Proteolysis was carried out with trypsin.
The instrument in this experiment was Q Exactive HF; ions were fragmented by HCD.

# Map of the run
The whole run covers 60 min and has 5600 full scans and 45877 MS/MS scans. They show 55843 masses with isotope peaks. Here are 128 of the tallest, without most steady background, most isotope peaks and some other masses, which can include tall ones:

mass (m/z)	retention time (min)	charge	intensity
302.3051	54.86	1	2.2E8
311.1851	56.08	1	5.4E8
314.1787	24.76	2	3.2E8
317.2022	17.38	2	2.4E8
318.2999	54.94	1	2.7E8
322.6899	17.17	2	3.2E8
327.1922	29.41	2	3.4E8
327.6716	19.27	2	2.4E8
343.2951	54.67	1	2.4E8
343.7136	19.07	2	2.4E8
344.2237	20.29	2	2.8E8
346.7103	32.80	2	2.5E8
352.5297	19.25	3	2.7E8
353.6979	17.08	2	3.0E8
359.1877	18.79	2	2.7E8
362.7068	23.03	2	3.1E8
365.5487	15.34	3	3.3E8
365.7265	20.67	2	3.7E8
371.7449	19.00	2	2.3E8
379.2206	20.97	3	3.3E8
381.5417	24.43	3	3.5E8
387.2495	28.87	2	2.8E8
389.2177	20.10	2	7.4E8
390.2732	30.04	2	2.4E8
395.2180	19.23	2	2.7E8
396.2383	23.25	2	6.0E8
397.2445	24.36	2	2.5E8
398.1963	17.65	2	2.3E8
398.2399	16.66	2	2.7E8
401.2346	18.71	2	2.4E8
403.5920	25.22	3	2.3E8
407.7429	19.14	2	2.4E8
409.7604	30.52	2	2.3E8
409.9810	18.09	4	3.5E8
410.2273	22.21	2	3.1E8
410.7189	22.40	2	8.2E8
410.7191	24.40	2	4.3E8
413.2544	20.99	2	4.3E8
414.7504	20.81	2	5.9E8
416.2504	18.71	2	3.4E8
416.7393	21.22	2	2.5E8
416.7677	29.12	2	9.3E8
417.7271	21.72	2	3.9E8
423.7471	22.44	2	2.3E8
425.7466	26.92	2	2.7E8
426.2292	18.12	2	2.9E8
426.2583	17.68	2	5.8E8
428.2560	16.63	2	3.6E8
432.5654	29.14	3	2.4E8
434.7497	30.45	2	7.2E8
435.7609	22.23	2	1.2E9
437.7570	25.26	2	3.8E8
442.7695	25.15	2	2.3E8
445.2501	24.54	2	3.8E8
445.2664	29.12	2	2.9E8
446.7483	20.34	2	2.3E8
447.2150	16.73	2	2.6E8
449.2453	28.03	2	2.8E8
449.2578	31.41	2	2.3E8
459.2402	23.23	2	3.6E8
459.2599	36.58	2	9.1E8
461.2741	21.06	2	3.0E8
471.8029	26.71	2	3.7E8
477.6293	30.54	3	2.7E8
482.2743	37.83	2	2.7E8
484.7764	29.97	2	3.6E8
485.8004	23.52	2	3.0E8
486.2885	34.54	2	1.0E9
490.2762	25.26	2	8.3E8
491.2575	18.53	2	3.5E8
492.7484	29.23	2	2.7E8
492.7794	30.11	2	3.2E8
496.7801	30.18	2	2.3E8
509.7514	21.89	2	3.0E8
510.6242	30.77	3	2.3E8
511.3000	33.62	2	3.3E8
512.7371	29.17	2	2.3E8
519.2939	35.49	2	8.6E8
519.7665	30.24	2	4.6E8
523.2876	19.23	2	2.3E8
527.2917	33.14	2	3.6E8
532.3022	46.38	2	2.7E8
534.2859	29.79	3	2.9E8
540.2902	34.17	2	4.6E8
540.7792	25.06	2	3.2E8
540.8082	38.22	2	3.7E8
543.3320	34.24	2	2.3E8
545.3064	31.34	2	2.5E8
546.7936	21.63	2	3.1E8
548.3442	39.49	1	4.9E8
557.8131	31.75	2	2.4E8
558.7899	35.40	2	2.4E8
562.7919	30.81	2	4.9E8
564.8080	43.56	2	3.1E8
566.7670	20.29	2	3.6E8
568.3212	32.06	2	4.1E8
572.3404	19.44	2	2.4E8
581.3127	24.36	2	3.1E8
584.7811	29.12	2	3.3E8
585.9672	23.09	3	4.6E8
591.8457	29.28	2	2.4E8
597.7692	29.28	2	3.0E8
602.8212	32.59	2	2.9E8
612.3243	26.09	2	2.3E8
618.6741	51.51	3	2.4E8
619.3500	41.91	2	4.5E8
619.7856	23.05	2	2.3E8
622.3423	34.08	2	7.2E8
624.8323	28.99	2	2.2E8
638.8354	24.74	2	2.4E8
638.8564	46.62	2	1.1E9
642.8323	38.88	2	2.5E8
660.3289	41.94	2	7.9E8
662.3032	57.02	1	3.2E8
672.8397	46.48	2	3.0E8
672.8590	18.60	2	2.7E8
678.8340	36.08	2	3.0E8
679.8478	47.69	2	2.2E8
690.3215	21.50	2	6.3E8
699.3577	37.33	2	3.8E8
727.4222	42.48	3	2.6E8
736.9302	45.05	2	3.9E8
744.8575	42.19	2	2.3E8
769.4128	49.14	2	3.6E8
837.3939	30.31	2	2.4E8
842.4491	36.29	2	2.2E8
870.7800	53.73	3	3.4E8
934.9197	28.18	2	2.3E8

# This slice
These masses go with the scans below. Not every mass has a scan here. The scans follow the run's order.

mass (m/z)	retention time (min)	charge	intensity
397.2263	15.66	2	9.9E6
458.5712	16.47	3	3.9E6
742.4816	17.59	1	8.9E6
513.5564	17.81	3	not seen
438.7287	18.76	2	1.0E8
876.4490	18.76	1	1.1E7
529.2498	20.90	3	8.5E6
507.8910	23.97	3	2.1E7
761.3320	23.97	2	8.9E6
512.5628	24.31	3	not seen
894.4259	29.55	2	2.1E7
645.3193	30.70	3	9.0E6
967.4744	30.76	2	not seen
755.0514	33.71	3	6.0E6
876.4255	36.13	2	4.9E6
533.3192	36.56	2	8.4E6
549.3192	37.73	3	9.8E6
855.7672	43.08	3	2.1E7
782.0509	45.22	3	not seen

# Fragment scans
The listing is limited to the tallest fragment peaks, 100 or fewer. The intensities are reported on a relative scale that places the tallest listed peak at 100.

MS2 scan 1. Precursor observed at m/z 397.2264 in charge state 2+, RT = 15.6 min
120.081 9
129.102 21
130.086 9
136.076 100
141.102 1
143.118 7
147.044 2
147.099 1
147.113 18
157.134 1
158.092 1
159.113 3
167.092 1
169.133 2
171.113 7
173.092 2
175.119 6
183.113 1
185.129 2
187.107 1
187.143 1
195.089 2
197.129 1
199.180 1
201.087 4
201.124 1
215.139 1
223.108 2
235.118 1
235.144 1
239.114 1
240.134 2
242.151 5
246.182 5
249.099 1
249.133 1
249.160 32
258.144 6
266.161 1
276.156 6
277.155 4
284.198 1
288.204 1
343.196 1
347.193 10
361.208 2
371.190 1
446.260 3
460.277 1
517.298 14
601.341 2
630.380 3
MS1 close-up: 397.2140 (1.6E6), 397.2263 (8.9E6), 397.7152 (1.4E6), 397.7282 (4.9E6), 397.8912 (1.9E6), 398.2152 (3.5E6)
Call: YLAEAVK
Estimated probability: 0.75
What each peak is:
mz,ion
129.10,y1-H2O
130.09,y1-NH3
136.08,imm Y
143.12,AV-CO internal
147.11,y1
157.13,LA-CO internal
171.11,AV internal
173.09,AE-CO internal
185.13,LA internal
201.09,AE internal
246.18,y2
249.16,a2
277.16,b2
371.19,AEAV internal
446.26,y4
517.30,y5
630.38,y6

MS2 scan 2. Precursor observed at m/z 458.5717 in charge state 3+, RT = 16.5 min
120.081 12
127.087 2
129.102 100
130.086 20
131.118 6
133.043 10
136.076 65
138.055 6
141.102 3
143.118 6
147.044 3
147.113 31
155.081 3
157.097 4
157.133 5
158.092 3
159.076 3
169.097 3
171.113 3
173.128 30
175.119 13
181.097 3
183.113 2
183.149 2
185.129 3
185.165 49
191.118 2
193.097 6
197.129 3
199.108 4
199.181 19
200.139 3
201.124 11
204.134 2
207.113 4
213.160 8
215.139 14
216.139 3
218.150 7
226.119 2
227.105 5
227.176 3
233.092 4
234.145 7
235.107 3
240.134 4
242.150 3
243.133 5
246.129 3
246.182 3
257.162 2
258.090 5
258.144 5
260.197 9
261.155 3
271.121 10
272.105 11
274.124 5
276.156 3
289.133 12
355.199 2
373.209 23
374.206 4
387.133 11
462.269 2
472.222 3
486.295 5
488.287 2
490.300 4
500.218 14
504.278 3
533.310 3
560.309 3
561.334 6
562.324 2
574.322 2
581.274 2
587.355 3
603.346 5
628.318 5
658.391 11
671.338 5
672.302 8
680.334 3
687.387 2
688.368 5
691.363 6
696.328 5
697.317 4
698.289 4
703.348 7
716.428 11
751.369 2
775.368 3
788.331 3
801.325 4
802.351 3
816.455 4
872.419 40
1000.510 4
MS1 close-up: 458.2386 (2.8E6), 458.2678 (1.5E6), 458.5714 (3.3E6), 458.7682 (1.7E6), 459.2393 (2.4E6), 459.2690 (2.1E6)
Call: VIC(+57.02)KPC(+57.02)ELPEK with an M+1 precursor
Estimated probability: 0.99
What each peak is:
mz,ion
129.10,y1-H2O
130.09,y1-NH3
133.04,imm C(cam)
147.11,y1
185.17,a2
213.16,b2
258.14,y2-H2O
276.16,y2
355.20,y3-H2O
373.21,y3
387.13,PC(+57.02)E internal
486.30,y4
500.22,PC(+57.02)EL internal
628.32,y10-H2O++
775.37,y6
872.42,y7

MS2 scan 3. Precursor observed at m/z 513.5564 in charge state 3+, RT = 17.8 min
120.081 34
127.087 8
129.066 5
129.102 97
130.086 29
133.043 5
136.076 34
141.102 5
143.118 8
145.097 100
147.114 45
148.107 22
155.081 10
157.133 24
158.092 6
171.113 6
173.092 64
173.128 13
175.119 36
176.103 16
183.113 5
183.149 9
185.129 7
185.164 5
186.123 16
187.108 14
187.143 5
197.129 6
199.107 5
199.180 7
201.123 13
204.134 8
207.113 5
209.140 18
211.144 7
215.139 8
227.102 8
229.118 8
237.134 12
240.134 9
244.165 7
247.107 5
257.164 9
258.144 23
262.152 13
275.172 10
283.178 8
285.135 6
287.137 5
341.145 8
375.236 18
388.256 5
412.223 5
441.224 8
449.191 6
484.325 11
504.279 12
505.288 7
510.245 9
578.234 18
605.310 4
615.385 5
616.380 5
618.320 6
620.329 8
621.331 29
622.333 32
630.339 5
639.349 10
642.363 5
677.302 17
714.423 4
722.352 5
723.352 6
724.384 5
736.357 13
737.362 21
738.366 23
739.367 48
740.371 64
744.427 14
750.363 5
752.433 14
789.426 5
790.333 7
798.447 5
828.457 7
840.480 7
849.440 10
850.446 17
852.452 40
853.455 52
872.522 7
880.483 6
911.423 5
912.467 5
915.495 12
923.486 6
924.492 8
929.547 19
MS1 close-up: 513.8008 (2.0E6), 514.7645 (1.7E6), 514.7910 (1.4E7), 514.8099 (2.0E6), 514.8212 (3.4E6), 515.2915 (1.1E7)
Call: HFGVSM(+15.99)DAVENC(+57.02)R with an M+1 precursor
Estimated probability: 0.85
What each peak is:
mz,ion
120.08,imm F
133.04,imm C(cam)
158.09,y1-NH3
175.12,y1
285.14,b2
441.22,b4
449.19,y3
510.25,b5-H2O
578.23,y4
677.30,y5

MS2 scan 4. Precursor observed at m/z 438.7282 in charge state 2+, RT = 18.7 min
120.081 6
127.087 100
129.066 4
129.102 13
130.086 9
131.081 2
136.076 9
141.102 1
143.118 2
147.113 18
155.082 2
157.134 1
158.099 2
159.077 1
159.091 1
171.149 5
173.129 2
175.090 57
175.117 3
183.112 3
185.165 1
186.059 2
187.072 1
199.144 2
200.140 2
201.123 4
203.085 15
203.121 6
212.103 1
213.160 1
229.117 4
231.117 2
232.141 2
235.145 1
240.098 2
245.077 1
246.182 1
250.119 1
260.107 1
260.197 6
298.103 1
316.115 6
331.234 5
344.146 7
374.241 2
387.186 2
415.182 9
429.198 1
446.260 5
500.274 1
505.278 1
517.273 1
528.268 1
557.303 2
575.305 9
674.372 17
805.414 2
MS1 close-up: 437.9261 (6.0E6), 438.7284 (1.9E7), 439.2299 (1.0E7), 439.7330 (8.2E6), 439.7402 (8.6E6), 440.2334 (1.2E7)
Call: AMVEDAIK
Estimated probability: 0.99
What each peak is:
mz,ion
129.10,y1-H2O
130.09,y1-NH3
147.11,y1
175.09,a2
203.09,b2
260.20,y2
298.10,EDA-H2O internal
316.12,EDA internal
331.23,y3
344.15,VED internal
415.18,VEDA internal
429.20,EDAI internal
446.26,y4
575.31,y5
674.37,y6
805.41,y7

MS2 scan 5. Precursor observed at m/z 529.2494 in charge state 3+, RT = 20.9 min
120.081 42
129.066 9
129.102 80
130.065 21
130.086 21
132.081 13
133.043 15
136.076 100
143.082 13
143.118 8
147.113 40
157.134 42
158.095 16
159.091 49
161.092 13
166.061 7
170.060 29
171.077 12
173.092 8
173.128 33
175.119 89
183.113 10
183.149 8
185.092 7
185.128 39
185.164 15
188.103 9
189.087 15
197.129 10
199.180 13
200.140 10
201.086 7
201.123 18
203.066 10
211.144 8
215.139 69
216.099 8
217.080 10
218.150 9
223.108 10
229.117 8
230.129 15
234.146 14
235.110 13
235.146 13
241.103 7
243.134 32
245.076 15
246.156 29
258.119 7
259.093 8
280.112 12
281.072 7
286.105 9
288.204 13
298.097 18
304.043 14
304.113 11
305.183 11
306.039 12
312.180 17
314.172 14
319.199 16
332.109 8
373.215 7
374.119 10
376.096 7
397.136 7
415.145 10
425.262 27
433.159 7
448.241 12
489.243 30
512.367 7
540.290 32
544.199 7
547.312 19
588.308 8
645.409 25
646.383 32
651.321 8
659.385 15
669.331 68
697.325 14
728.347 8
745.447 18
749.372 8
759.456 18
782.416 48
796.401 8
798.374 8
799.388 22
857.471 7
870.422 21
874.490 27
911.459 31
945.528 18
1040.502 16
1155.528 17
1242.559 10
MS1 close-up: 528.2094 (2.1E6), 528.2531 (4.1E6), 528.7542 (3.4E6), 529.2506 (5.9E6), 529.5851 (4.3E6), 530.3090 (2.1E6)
Call: IETSDEEIEDLHR
Estimated probability: 0.99
What each peak is:
mz,ion
158.10,y1-NH3
175.12,y1
215.14,a2
243.13,b2
286.11,TSD-H2O internal
304.11,TSD internal
312.18,y2
332.11,SDE internal
374.12,DEE internal
425.26,y3
433.16,ETSD internal
540.29,y4
651.32,y5-H2O
669.33,y5
782.42,y6
911.46,y7
1040.50,y8
1155.53,y9
1242.56,y10

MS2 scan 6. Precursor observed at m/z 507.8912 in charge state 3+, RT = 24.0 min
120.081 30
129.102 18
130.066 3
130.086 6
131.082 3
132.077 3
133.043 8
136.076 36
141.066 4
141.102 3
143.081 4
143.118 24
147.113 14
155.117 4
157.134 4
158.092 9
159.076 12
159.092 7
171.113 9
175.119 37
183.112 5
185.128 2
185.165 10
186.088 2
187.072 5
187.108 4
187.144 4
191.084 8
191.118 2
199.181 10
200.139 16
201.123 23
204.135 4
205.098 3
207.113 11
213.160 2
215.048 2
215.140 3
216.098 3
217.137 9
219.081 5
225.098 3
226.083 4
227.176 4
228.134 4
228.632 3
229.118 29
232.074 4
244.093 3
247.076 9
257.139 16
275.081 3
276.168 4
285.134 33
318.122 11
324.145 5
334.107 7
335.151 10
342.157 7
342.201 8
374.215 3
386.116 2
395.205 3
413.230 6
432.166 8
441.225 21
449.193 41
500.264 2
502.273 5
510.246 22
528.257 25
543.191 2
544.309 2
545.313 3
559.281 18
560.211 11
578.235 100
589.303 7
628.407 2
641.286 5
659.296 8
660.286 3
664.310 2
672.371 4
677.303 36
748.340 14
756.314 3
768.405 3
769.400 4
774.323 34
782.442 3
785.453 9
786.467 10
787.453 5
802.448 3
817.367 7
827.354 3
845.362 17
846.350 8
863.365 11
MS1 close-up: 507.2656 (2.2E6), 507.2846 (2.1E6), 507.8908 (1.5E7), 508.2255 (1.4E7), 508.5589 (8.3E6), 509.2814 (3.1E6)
Call: HFGVSMDAVENC(+57.02)R
Estimated probability: 0.99
What each peak is:
mz,ion
120.08,imm F
133.04,imm C(cam)
143.12,AV-CO internal
158.09,y1-NH3
159.08,DA-CO internal
171.11,AV internal
175.12,y1
187.07,DA internal
187.11,VS internal
191.08,SM-CO internal
201.12,VE-CO internal
205.10,FG internal
216.10,EN-CO internal
219.08,SM internal
225.10,y3++
226.08,EN-H2O internal
229.12,VE internal
244.09,EN internal
247.08,MD internal
257.14,a2
275.08,NC(+57.02) internal
285.13,b2
318.12,y2-NH3
324.15,b3-H2O
334.11,SMD internal
335.15,y2
342.16,b3
413.23,a4
432.17,y3-NH3
441.23,b4
449.19,y3
500.26,a5
510.25,b5-H2O
528.26,b5
578.24,y4
641.29,b6-H2O
659.30,b6
677.30,y5
748.34,y6
756.31,b7-H2O
774.32,b7
817.37,a8
827.35,b8-H2O
845.36,b8
863.37,y7

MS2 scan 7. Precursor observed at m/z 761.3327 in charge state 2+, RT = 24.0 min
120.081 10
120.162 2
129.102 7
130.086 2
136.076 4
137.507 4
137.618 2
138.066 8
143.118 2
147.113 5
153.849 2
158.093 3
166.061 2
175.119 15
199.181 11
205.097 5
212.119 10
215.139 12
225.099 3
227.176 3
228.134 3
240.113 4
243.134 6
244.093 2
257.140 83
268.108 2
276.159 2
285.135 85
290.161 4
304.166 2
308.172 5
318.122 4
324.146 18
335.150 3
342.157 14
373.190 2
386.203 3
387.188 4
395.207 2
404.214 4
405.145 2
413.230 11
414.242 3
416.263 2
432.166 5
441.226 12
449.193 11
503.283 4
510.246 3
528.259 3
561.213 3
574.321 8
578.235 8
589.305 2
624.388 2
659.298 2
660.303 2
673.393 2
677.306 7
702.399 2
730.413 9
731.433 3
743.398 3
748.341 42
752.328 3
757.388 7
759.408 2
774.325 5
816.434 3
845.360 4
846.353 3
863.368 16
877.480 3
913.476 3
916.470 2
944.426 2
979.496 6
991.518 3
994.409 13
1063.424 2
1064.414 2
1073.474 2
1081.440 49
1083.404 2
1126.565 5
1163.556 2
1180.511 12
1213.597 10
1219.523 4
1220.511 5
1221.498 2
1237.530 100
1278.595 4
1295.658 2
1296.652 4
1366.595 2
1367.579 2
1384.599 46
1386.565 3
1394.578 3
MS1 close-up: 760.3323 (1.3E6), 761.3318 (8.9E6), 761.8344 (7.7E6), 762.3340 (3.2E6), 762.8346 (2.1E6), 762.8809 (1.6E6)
Same neutral mass as scan 6, in a different charge state and at about the same time. Recurring here: scan 6's b8, y1, y2, y3, y4, y5, y6 and y7.
Call: HFGVSMDAVENC(+57.02)R
Estimated probability: 0.99
What each peak is:
mz,ion
120.08,imm F
158.09,y1-NH3
175.12,y1
205.10,FG internal
244.09,EN internal
257.14,a2
285.14,b2
304.17,FGV internal
318.12,y2-NH3
324.15,b3-H2O
335.15,y2
342.16,b3
405.15,SMDA internal
413.23,a4
432.17,y3-NH3
441.23,b4
449.19,y3
510.25,b5-H2O
528.26,b5
561.21,y4-NH3
578.24,y4
659.30,b6
677.31,y5
748.34,y6
752.33,parent-H2O++
774.33,b7
845.36,b8
863.37,y7
944.43,b9
994.41,y8
1063.42,y9-H2O
1064.41,y9-NH3
1073.47,b10
1081.44,y9
1180.51,y10
1219.52,y11-H2O
1220.51,y11-NH3
1237.53,y11
1366.60,y12-H2O
1367.58,y12-NH3
1384.60,y12

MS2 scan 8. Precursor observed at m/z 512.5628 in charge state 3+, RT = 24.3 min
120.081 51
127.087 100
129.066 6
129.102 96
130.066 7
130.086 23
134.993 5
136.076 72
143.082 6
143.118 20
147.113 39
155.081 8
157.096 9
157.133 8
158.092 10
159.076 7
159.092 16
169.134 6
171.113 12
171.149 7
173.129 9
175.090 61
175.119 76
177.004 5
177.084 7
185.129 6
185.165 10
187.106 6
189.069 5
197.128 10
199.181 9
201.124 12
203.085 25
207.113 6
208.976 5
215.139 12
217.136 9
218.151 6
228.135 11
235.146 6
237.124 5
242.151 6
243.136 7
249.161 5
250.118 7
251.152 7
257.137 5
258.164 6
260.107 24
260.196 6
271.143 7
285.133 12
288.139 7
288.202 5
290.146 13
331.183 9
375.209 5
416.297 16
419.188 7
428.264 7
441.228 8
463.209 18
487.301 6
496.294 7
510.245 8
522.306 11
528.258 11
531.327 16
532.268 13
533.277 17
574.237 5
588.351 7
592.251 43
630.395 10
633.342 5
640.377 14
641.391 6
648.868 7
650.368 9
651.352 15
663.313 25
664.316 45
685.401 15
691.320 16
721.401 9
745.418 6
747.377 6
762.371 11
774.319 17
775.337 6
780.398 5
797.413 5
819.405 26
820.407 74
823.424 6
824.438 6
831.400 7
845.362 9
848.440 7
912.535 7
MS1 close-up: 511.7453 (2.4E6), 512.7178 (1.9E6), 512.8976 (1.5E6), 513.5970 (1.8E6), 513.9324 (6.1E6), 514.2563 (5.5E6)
Against scan 6, this peptide measures about 14.01 Da heavier. Recurring here: scan 6's b2, b4, b5, b7, b8 and y1. Moved by the same mass: that scan's y3 to 463.21, y4 to 592.25, y5 to 691.32.
Call: HFGVSMDAVENC(+71.04)R
Estimated probability: 0.75
What each peak is:
mz,ion
120.08,imm F
158.09,y1-NH3
175.12,y1
257.14,a2
285.13,b2
441.23,b4
463.21,y3
510.25,b5-H2O
528.26,b5
574.24,y4-H2O
592.25,y4
691.32,y5
774.32,b7
845.36,b8

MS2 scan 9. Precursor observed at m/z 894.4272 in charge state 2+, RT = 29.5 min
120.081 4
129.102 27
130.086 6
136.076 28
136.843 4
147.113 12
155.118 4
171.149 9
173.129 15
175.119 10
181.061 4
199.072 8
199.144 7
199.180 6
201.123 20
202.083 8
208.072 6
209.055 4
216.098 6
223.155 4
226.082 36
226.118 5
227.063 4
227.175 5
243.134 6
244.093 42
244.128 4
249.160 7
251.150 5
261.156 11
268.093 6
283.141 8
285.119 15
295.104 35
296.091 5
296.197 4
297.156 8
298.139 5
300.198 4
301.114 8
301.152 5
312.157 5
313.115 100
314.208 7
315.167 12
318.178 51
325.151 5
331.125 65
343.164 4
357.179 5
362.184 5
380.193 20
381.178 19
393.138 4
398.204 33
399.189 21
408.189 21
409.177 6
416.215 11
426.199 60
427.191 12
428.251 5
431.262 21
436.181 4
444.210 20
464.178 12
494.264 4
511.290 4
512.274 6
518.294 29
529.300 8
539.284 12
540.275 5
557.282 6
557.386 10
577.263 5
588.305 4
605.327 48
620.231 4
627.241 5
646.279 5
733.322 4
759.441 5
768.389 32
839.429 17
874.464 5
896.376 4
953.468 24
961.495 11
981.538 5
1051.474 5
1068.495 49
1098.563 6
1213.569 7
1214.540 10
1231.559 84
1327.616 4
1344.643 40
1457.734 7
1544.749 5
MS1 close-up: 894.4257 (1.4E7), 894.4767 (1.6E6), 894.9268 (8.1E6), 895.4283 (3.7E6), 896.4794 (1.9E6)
Call: ENSLLYDNAYSSIGNK
Estimated probability: 0.99
What each peak is:
mz,ion
129.10,y1-H2O
130.09,y1-NH3
136.08,imm Y
147.11,y1
173.13,SL-CO internal
199.18,LL-CO internal
201.12,SL internal
202.08,NS internal
216.10,a2
226.08,b2-H2O
227.18,LL internal
244.09,b2
244.13,y2-NH3
261.16,y2
296.20,SLL-H2O internal
297.16,NSL-H2O internal
301.11,DNA internal
301.15,y3-NH3
313.12,b3-H2O
314.21,SLL internal
315.17,NSL internal
318.18,y3
331.13,b3
393.14,YDN internal
416.22,a4
426.20,b4-H2O
428.25,NSLL internal
431.26,y4
436.18,NAYS internal
444.21,b4
464.18,YDNA internal
518.29,y5
539.28,b5-H2O
588.31,y6-NH3
605.33,y6
768.39,y7
839.43,y8
953.47,y9
1051.47,y10-NH3
1068.50,y10
1214.54,y11-NH3
1231.56,y11
1327.62,y12-NH3
1344.64,y12
1457.73,y13
1544.75,y14

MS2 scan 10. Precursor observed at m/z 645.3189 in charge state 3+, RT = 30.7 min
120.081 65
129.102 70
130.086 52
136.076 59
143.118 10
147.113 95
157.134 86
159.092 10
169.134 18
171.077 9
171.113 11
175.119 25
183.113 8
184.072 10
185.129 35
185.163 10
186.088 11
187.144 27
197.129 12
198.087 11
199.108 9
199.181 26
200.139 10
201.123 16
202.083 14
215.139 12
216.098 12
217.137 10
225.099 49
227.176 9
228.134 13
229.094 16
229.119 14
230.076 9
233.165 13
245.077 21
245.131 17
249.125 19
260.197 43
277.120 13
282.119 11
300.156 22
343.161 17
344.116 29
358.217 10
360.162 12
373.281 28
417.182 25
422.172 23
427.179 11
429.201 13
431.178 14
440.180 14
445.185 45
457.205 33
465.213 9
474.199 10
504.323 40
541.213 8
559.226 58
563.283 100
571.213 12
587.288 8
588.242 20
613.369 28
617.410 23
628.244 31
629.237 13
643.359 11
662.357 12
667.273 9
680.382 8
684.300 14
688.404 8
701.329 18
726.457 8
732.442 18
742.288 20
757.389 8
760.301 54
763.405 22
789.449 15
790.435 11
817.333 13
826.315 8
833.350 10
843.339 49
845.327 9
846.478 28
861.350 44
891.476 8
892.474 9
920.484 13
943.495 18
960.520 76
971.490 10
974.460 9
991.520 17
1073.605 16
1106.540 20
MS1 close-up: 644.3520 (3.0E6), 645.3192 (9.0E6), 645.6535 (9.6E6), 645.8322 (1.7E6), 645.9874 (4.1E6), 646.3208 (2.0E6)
Call: HSGYNSNTLNNDIMLIK
Estimated probability: 0.99
What each peak is:
mz,ion
129.10,y1-H2O
130.09,y1-NH3
136.08,imm Y
147.11,y1
184.07,NS-H2O internal
187.14,y3++
197.13,TL-H2O internal
198.09,NT-H2O internal
199.18,LI-CO internal
200.14,LN-CO internal
201.12,DI-CO internal
202.08,NS internal
215.14,TL internal
216.10,NT internal
217.14,IM-CO internal
225.10,b2
227.18,LI internal
228.13,LN internal
229.09,NN internal
229.12,DI internal
230.08,ND internal
245.13,IM internal
260.20,y2
282.12,b3
343.16,NDI internal
358.22,IML internal
360.16,DIM internal
373.28,y3
422.17,b8-H2O++
431.18,b8++
445.19,b4
457.21,LNND internal
474.20,NDIM internal
504.32,y4
541.21,b5-H2O
559.23,b5
617.41,y5
628.24,b6-H2O
629.24,b6-NH3
742.29,b7-H2O
760.30,b7
833.35,a8
843.34,b8-H2O
846.48,y7
861.35,b8
943.50,y8-NH3
960.52,y8
1073.61,y9

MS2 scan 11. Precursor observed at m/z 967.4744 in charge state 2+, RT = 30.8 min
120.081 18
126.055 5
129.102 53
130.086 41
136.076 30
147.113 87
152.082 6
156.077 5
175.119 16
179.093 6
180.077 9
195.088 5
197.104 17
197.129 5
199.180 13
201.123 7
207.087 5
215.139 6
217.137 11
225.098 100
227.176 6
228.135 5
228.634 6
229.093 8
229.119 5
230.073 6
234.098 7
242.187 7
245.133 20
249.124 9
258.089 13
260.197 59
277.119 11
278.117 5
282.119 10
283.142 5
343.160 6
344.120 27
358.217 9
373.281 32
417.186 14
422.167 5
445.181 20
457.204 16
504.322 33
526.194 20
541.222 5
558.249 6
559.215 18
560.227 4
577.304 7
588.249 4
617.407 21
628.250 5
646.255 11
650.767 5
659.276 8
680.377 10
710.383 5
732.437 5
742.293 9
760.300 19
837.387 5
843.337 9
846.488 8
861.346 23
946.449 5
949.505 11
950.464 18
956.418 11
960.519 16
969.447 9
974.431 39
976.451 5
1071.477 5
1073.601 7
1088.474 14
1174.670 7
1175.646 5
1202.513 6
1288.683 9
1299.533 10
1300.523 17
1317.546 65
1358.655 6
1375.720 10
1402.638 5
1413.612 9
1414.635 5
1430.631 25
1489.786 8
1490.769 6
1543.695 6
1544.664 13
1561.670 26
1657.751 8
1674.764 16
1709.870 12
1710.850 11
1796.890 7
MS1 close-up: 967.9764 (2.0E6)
The same neutral mass as scan 10, at another charge and at about the same time. Recurring here: scan 10's y1, y2, y3, y4, y5, y7, y8 and y9.
Call: HSGYNSNTLNNDIMLIK
Estimated probability: 0.99
What each peak is:
mz,ion
129.10,y1-H2O
130.09,y1-NH3
136.08,imm Y
147.11,y1
197.10,a2
197.13,TL-H2O internal
199.18,LI-CO internal
201.12,DI-CO internal
207.09,b2-H2O
215.14,TL internal
217.14,IM-CO internal
225.10,b2
227.18,LI internal
228.14,LN internal
229.09,NN internal
229.12,DI internal
242.19,y2-H2O
245.13,IM internal
260.20,y2
282.12,b3
343.16,NDI internal
344.12,NND internal
358.22,IML internal
373.28,y3
417.19,a4
422.17,b8-H2O++
445.18,b4
457.20,LNND internal
504.32,y4
541.22,b5-H2O
617.41,y5
628.25,b6-H2O
646.26,b6
650.77,b12-NH3++
659.28,b12++
732.44,y6
742.29,b7-H2O
760.30,b7
843.34,b8-H2O
846.49,y7
861.35,b8
956.42,b9-H2O
960.52,y8
974.43,b9
1073.60,y9
1088.47,b10
1202.51,b11
1288.68,y11
1299.53,b12-H2O
1300.52,b12-NH3
1317.55,b12
1375.72,y12
1402.64,a13
1413.61,b13-NH3
1430.63,b13
1489.79,y13
1544.66,b14-NH3
1561.67,b14
1657.75,b15-NH3
1674.76,b15
1709.87,y15
1796.89,y16

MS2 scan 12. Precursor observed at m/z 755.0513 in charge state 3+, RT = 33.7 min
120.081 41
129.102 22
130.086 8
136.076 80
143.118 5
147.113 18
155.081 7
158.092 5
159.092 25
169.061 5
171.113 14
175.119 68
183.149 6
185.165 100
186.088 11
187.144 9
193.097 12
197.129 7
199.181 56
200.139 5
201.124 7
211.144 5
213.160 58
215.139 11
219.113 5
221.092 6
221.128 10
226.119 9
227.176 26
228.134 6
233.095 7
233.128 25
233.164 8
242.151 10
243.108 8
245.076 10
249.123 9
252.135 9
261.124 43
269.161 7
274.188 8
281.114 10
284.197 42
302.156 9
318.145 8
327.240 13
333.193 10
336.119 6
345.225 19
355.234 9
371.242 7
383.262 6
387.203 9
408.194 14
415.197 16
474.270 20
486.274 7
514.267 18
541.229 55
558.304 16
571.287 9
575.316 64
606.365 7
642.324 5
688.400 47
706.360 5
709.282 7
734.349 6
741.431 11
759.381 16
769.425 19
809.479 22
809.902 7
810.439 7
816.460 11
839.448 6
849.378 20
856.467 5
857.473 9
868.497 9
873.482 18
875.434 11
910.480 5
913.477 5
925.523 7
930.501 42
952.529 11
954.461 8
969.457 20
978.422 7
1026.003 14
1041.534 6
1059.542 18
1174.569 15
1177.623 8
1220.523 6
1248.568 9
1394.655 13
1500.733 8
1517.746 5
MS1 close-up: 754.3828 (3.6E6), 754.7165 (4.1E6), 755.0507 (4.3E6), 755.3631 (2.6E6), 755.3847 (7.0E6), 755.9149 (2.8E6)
Call: VIIGMMTPTTMYDVHELRR
Estimated probability: 0.90
What each peak is:
mz,ion
136.08,imm Y
158.09,y1-NH3
175.12,y1
185.17,a2
213.16,b2
302.16,IGM internal
383.26,b4
709.28,PTTMYD internal
759.38,y12++
809.48,y6
809.90,y13++
875.43,y14++
969.46,y16++
1026.00,y17++
1500.73,y12-NH3
1517.75,y12
Probable second peptide in the scan: LIGAPPGYVGYDEGGQLTEAVR, 3+, precursor 754.72. Ions: b2 227.18, y2 274.19, b3 284.20, y3 345.23, b4 355.23, y4 474.27, y5 575.32, b7 606.37, y6 688.40, b8 769.43, y7 816.46, b9 868.50, y8 873.48, y9 930.50, y10 1059.54, y11 1174.57, y13 1394.66

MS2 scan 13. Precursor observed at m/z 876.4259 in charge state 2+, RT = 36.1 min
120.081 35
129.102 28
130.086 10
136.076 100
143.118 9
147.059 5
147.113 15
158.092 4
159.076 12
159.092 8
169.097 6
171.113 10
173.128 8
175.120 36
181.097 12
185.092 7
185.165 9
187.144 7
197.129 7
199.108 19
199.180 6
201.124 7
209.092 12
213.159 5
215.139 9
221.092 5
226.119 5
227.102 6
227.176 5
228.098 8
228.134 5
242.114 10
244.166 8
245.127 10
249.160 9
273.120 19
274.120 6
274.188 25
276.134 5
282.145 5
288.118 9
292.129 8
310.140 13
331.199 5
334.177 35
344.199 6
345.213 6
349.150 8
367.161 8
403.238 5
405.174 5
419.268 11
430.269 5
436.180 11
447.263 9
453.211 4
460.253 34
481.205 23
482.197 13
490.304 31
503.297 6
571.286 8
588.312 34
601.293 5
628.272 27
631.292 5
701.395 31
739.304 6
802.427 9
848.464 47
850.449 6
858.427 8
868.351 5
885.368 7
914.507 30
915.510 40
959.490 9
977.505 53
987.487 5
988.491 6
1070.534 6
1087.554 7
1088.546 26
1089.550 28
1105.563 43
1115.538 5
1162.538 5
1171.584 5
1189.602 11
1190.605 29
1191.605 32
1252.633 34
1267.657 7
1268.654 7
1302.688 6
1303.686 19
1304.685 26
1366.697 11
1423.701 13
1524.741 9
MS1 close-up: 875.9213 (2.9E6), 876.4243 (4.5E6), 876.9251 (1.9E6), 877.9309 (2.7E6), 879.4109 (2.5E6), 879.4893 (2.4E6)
Call: EPTGNFQEFLQGEVR with an M+1 precursor
Estimated probability: 0.75
Runners-up: EPTGNFQEFIQGEVR with an M+1 precursor [0.20]
The sequence fits with Ile and with Leu.
What each peak is (first sequence):
mz,ion
120.08,imm F
158.09,y1-NH3
159.08,TG internal
175.12,y1
199.11,a2
209.09,b2-H2O
227.10,b2
273.12,TGN internal
274.19,y2
276.13,FQ internal
310.14,b3-H2O
367.16,b4-H2O
405.17,FQE internal
460.25,y4
481.21,b5-H2O
571.29,y5-NH3
588.31,y5
628.27,b6-H2O
701.40,y6
848.46,y7
885.37,b8-H2O
959.49,y8-H2O
977.51,y8
1087.55,y9-H2O
1088.55,y9-NH3
1089.55,y9-NH3 13C
1105.56,y9
1252.63,y10
1423.70,y12
1524.74,y13

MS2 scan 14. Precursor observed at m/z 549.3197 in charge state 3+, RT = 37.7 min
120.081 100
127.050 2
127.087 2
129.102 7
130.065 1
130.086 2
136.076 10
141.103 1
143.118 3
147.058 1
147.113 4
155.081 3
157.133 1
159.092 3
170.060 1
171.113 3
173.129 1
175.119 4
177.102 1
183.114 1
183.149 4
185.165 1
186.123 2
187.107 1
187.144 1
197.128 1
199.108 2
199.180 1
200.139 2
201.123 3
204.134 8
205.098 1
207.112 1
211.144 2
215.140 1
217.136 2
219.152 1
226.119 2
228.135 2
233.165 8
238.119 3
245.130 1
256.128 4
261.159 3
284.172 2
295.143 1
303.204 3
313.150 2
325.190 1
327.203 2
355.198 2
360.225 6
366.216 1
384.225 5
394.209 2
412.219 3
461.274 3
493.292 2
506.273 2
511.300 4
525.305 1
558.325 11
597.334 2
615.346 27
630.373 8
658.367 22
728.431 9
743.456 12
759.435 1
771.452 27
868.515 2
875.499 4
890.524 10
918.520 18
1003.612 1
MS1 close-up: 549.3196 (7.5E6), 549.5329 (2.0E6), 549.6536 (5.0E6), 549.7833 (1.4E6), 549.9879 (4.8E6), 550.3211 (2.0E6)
Call: RPIGSFIFLGPTGVGK
Estimated probability: 0.70
Runners-up: RPIGSFLFLGPTGVGK [0.30]
The sequence fits with Ile and with Leu.
What each peak is (first sequence):
mz,ion
120.08,imm F
127.09,GP-CO internal
129.10,y1-H2O
130.09,y1-NH3
143.12,IG-CO internal
147.11,y1
155.08,GP internal
171.11,IG internal
175.12,b3-H2O++
183.15,PI-CO internal
186.12,y2-H2O
187.11,y2-NH3
199.11,PT internal
204.13,y2
211.14,PI internal
233.17,FI-CO internal
238.12,GPT-H2O internal
256.13,GPT internal
261.16,FI internal
303.20,y3
313.15,GPTG internal
355.20,PIGS internal
360.23,y4
412.22,PTGVG internal
461.27,y5
493.29,b5-H2O
511.30,b5
558.33,y6
597.33,y7-H2O
615.35,y7
630.37,a6
658.37,b6
728.43,y8
743.46,a7
771.45,b7
875.50,y9
890.52,a8
918.52,b8

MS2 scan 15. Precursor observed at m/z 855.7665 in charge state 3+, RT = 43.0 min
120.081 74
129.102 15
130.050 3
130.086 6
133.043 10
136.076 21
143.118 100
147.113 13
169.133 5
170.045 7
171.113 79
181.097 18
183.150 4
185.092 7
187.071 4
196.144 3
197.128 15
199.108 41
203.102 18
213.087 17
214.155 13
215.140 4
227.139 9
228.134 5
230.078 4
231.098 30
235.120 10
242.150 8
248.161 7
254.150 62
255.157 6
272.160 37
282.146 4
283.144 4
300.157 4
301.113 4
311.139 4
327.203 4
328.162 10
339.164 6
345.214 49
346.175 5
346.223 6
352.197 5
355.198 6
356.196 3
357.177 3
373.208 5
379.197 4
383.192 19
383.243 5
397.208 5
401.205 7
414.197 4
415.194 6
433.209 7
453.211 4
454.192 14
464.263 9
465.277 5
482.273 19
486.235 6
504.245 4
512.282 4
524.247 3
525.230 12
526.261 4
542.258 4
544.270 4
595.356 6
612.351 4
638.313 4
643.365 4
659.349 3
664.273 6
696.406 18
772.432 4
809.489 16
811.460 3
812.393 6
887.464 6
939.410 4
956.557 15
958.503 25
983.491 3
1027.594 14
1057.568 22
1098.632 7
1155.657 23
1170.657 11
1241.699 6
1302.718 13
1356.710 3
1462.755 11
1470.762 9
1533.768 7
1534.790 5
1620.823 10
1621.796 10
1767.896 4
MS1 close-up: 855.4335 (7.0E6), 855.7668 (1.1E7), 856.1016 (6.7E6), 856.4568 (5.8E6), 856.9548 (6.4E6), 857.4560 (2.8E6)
Call: GITEPTPTFSAC(+57.02)FGAAFLTLHPTK with an M+1 precursor
Estimated probability: 0.99
What each peak is:
mz,ion
120.08,imm F
129.10,y1-H2O
130.09,y1-NH3
133.04,imm C(cam)
143.12,a2
147.11,y1
171.11,b2
181.10,PT-H2O internal
197.13,IT-H2O internal
199.11,PT internal
203.10,TE-CO internal
213.09,TE-H2O internal
215.14,IT internal
231.10,TE internal
235.12,HP internal
248.16,y2
254.15,b3-H2O
272.16,b3
282.15,TPT-H2O internal
300.16,TPT internal
327.20,y3-H2O
345.21,y3
346.18,PTF internal
352.20,TLH internal
373.21,a4
383.19,b4-H2O
397.21,PTPT internal
401.21,b4
433.21,PTFS internal
464.26,y4-H2O
482.27,y4
504.25,PTFSA internal
595.36,y5
664.27,PTFSAC(+57.02) internal
696.41,y6
809.49,y7
956.56,y8
983.49,y18++
1027.59,y9
1098.63,y10
1155.66,y11
1302.72,y12
1462.76,y13
1620.82,y15
1767.90,y16

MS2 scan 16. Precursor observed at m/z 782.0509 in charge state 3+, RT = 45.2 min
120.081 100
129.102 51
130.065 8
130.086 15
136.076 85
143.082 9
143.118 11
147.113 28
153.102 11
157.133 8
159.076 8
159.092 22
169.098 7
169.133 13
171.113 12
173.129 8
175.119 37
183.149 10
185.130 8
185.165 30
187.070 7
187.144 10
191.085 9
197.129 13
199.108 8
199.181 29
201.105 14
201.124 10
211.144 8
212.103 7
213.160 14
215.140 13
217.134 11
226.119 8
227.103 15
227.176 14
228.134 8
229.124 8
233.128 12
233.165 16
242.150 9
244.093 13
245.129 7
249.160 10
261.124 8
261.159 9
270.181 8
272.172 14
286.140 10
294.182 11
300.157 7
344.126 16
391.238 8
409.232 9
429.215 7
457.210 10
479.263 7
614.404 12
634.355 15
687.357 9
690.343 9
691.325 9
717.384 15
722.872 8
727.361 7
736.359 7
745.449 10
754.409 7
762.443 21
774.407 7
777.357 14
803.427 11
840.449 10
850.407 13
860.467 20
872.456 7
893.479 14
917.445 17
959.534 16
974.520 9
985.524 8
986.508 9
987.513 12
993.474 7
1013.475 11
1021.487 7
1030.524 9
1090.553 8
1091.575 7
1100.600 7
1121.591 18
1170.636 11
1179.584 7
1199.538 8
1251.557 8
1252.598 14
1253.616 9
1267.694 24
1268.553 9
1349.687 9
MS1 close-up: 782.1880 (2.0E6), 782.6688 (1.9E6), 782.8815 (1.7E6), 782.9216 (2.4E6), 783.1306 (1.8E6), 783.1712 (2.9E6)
Call: SMADKLAAEILDAYNEQGGAFK with an M+2 precursor
Estimated probability: 0.90
What each peak is:
mz,ion
120.08,imm F
129.10,y1-H2O
130.09,y1-NH3
136.08,imm Y
147.11,y1
191.09,a2
294.18,y2
300.16,LDA internal
479.26,y5
736.36,y7
850.41,y8
917.45,b9
1013.48,y9
1030.52,b10
1199.54,y11

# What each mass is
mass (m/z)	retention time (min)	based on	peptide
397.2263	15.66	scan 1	YLAEAVK (uncertain)
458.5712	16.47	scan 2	VIC(+57.02)KPC(+57.02)ELPEK with an M+1 precursor
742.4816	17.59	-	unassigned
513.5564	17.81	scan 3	HFGVSM(+15.99)DAVENC(+57.02)R with an M+1 precursor
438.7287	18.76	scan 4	AMVEDAIK
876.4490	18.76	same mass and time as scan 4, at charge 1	AMVEDAIK
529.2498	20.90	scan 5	IETSDEEIEDLHR
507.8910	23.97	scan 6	HFGVSMDAVENC(+57.02)R
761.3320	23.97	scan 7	HFGVSMDAVENC(+57.02)R
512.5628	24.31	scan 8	HFGVSMDAVENC(+71.04)R (uncertain)
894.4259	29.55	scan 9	ENSLLYDNAYSSIGNK
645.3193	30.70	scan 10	HSGYNSNTLNNDIMLIK
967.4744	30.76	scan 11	HSGYNSNTLNNDIMLIK
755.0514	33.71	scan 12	VIIGMMTPTTMYDVHELRR
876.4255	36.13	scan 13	EPTGNFQEFLQGEVR with an M+1 precursor (I or L uncertain)
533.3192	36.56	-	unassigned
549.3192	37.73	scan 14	RPIGSFIFLGPTGVGK (I or L uncertain)
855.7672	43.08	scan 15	GITEPTPTFSAC(+57.02)FGAAFLTLHPTK with an M+1 precursor
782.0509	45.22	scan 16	SMADKLAAEILDAYNEQGGAFK with an M+2 precursor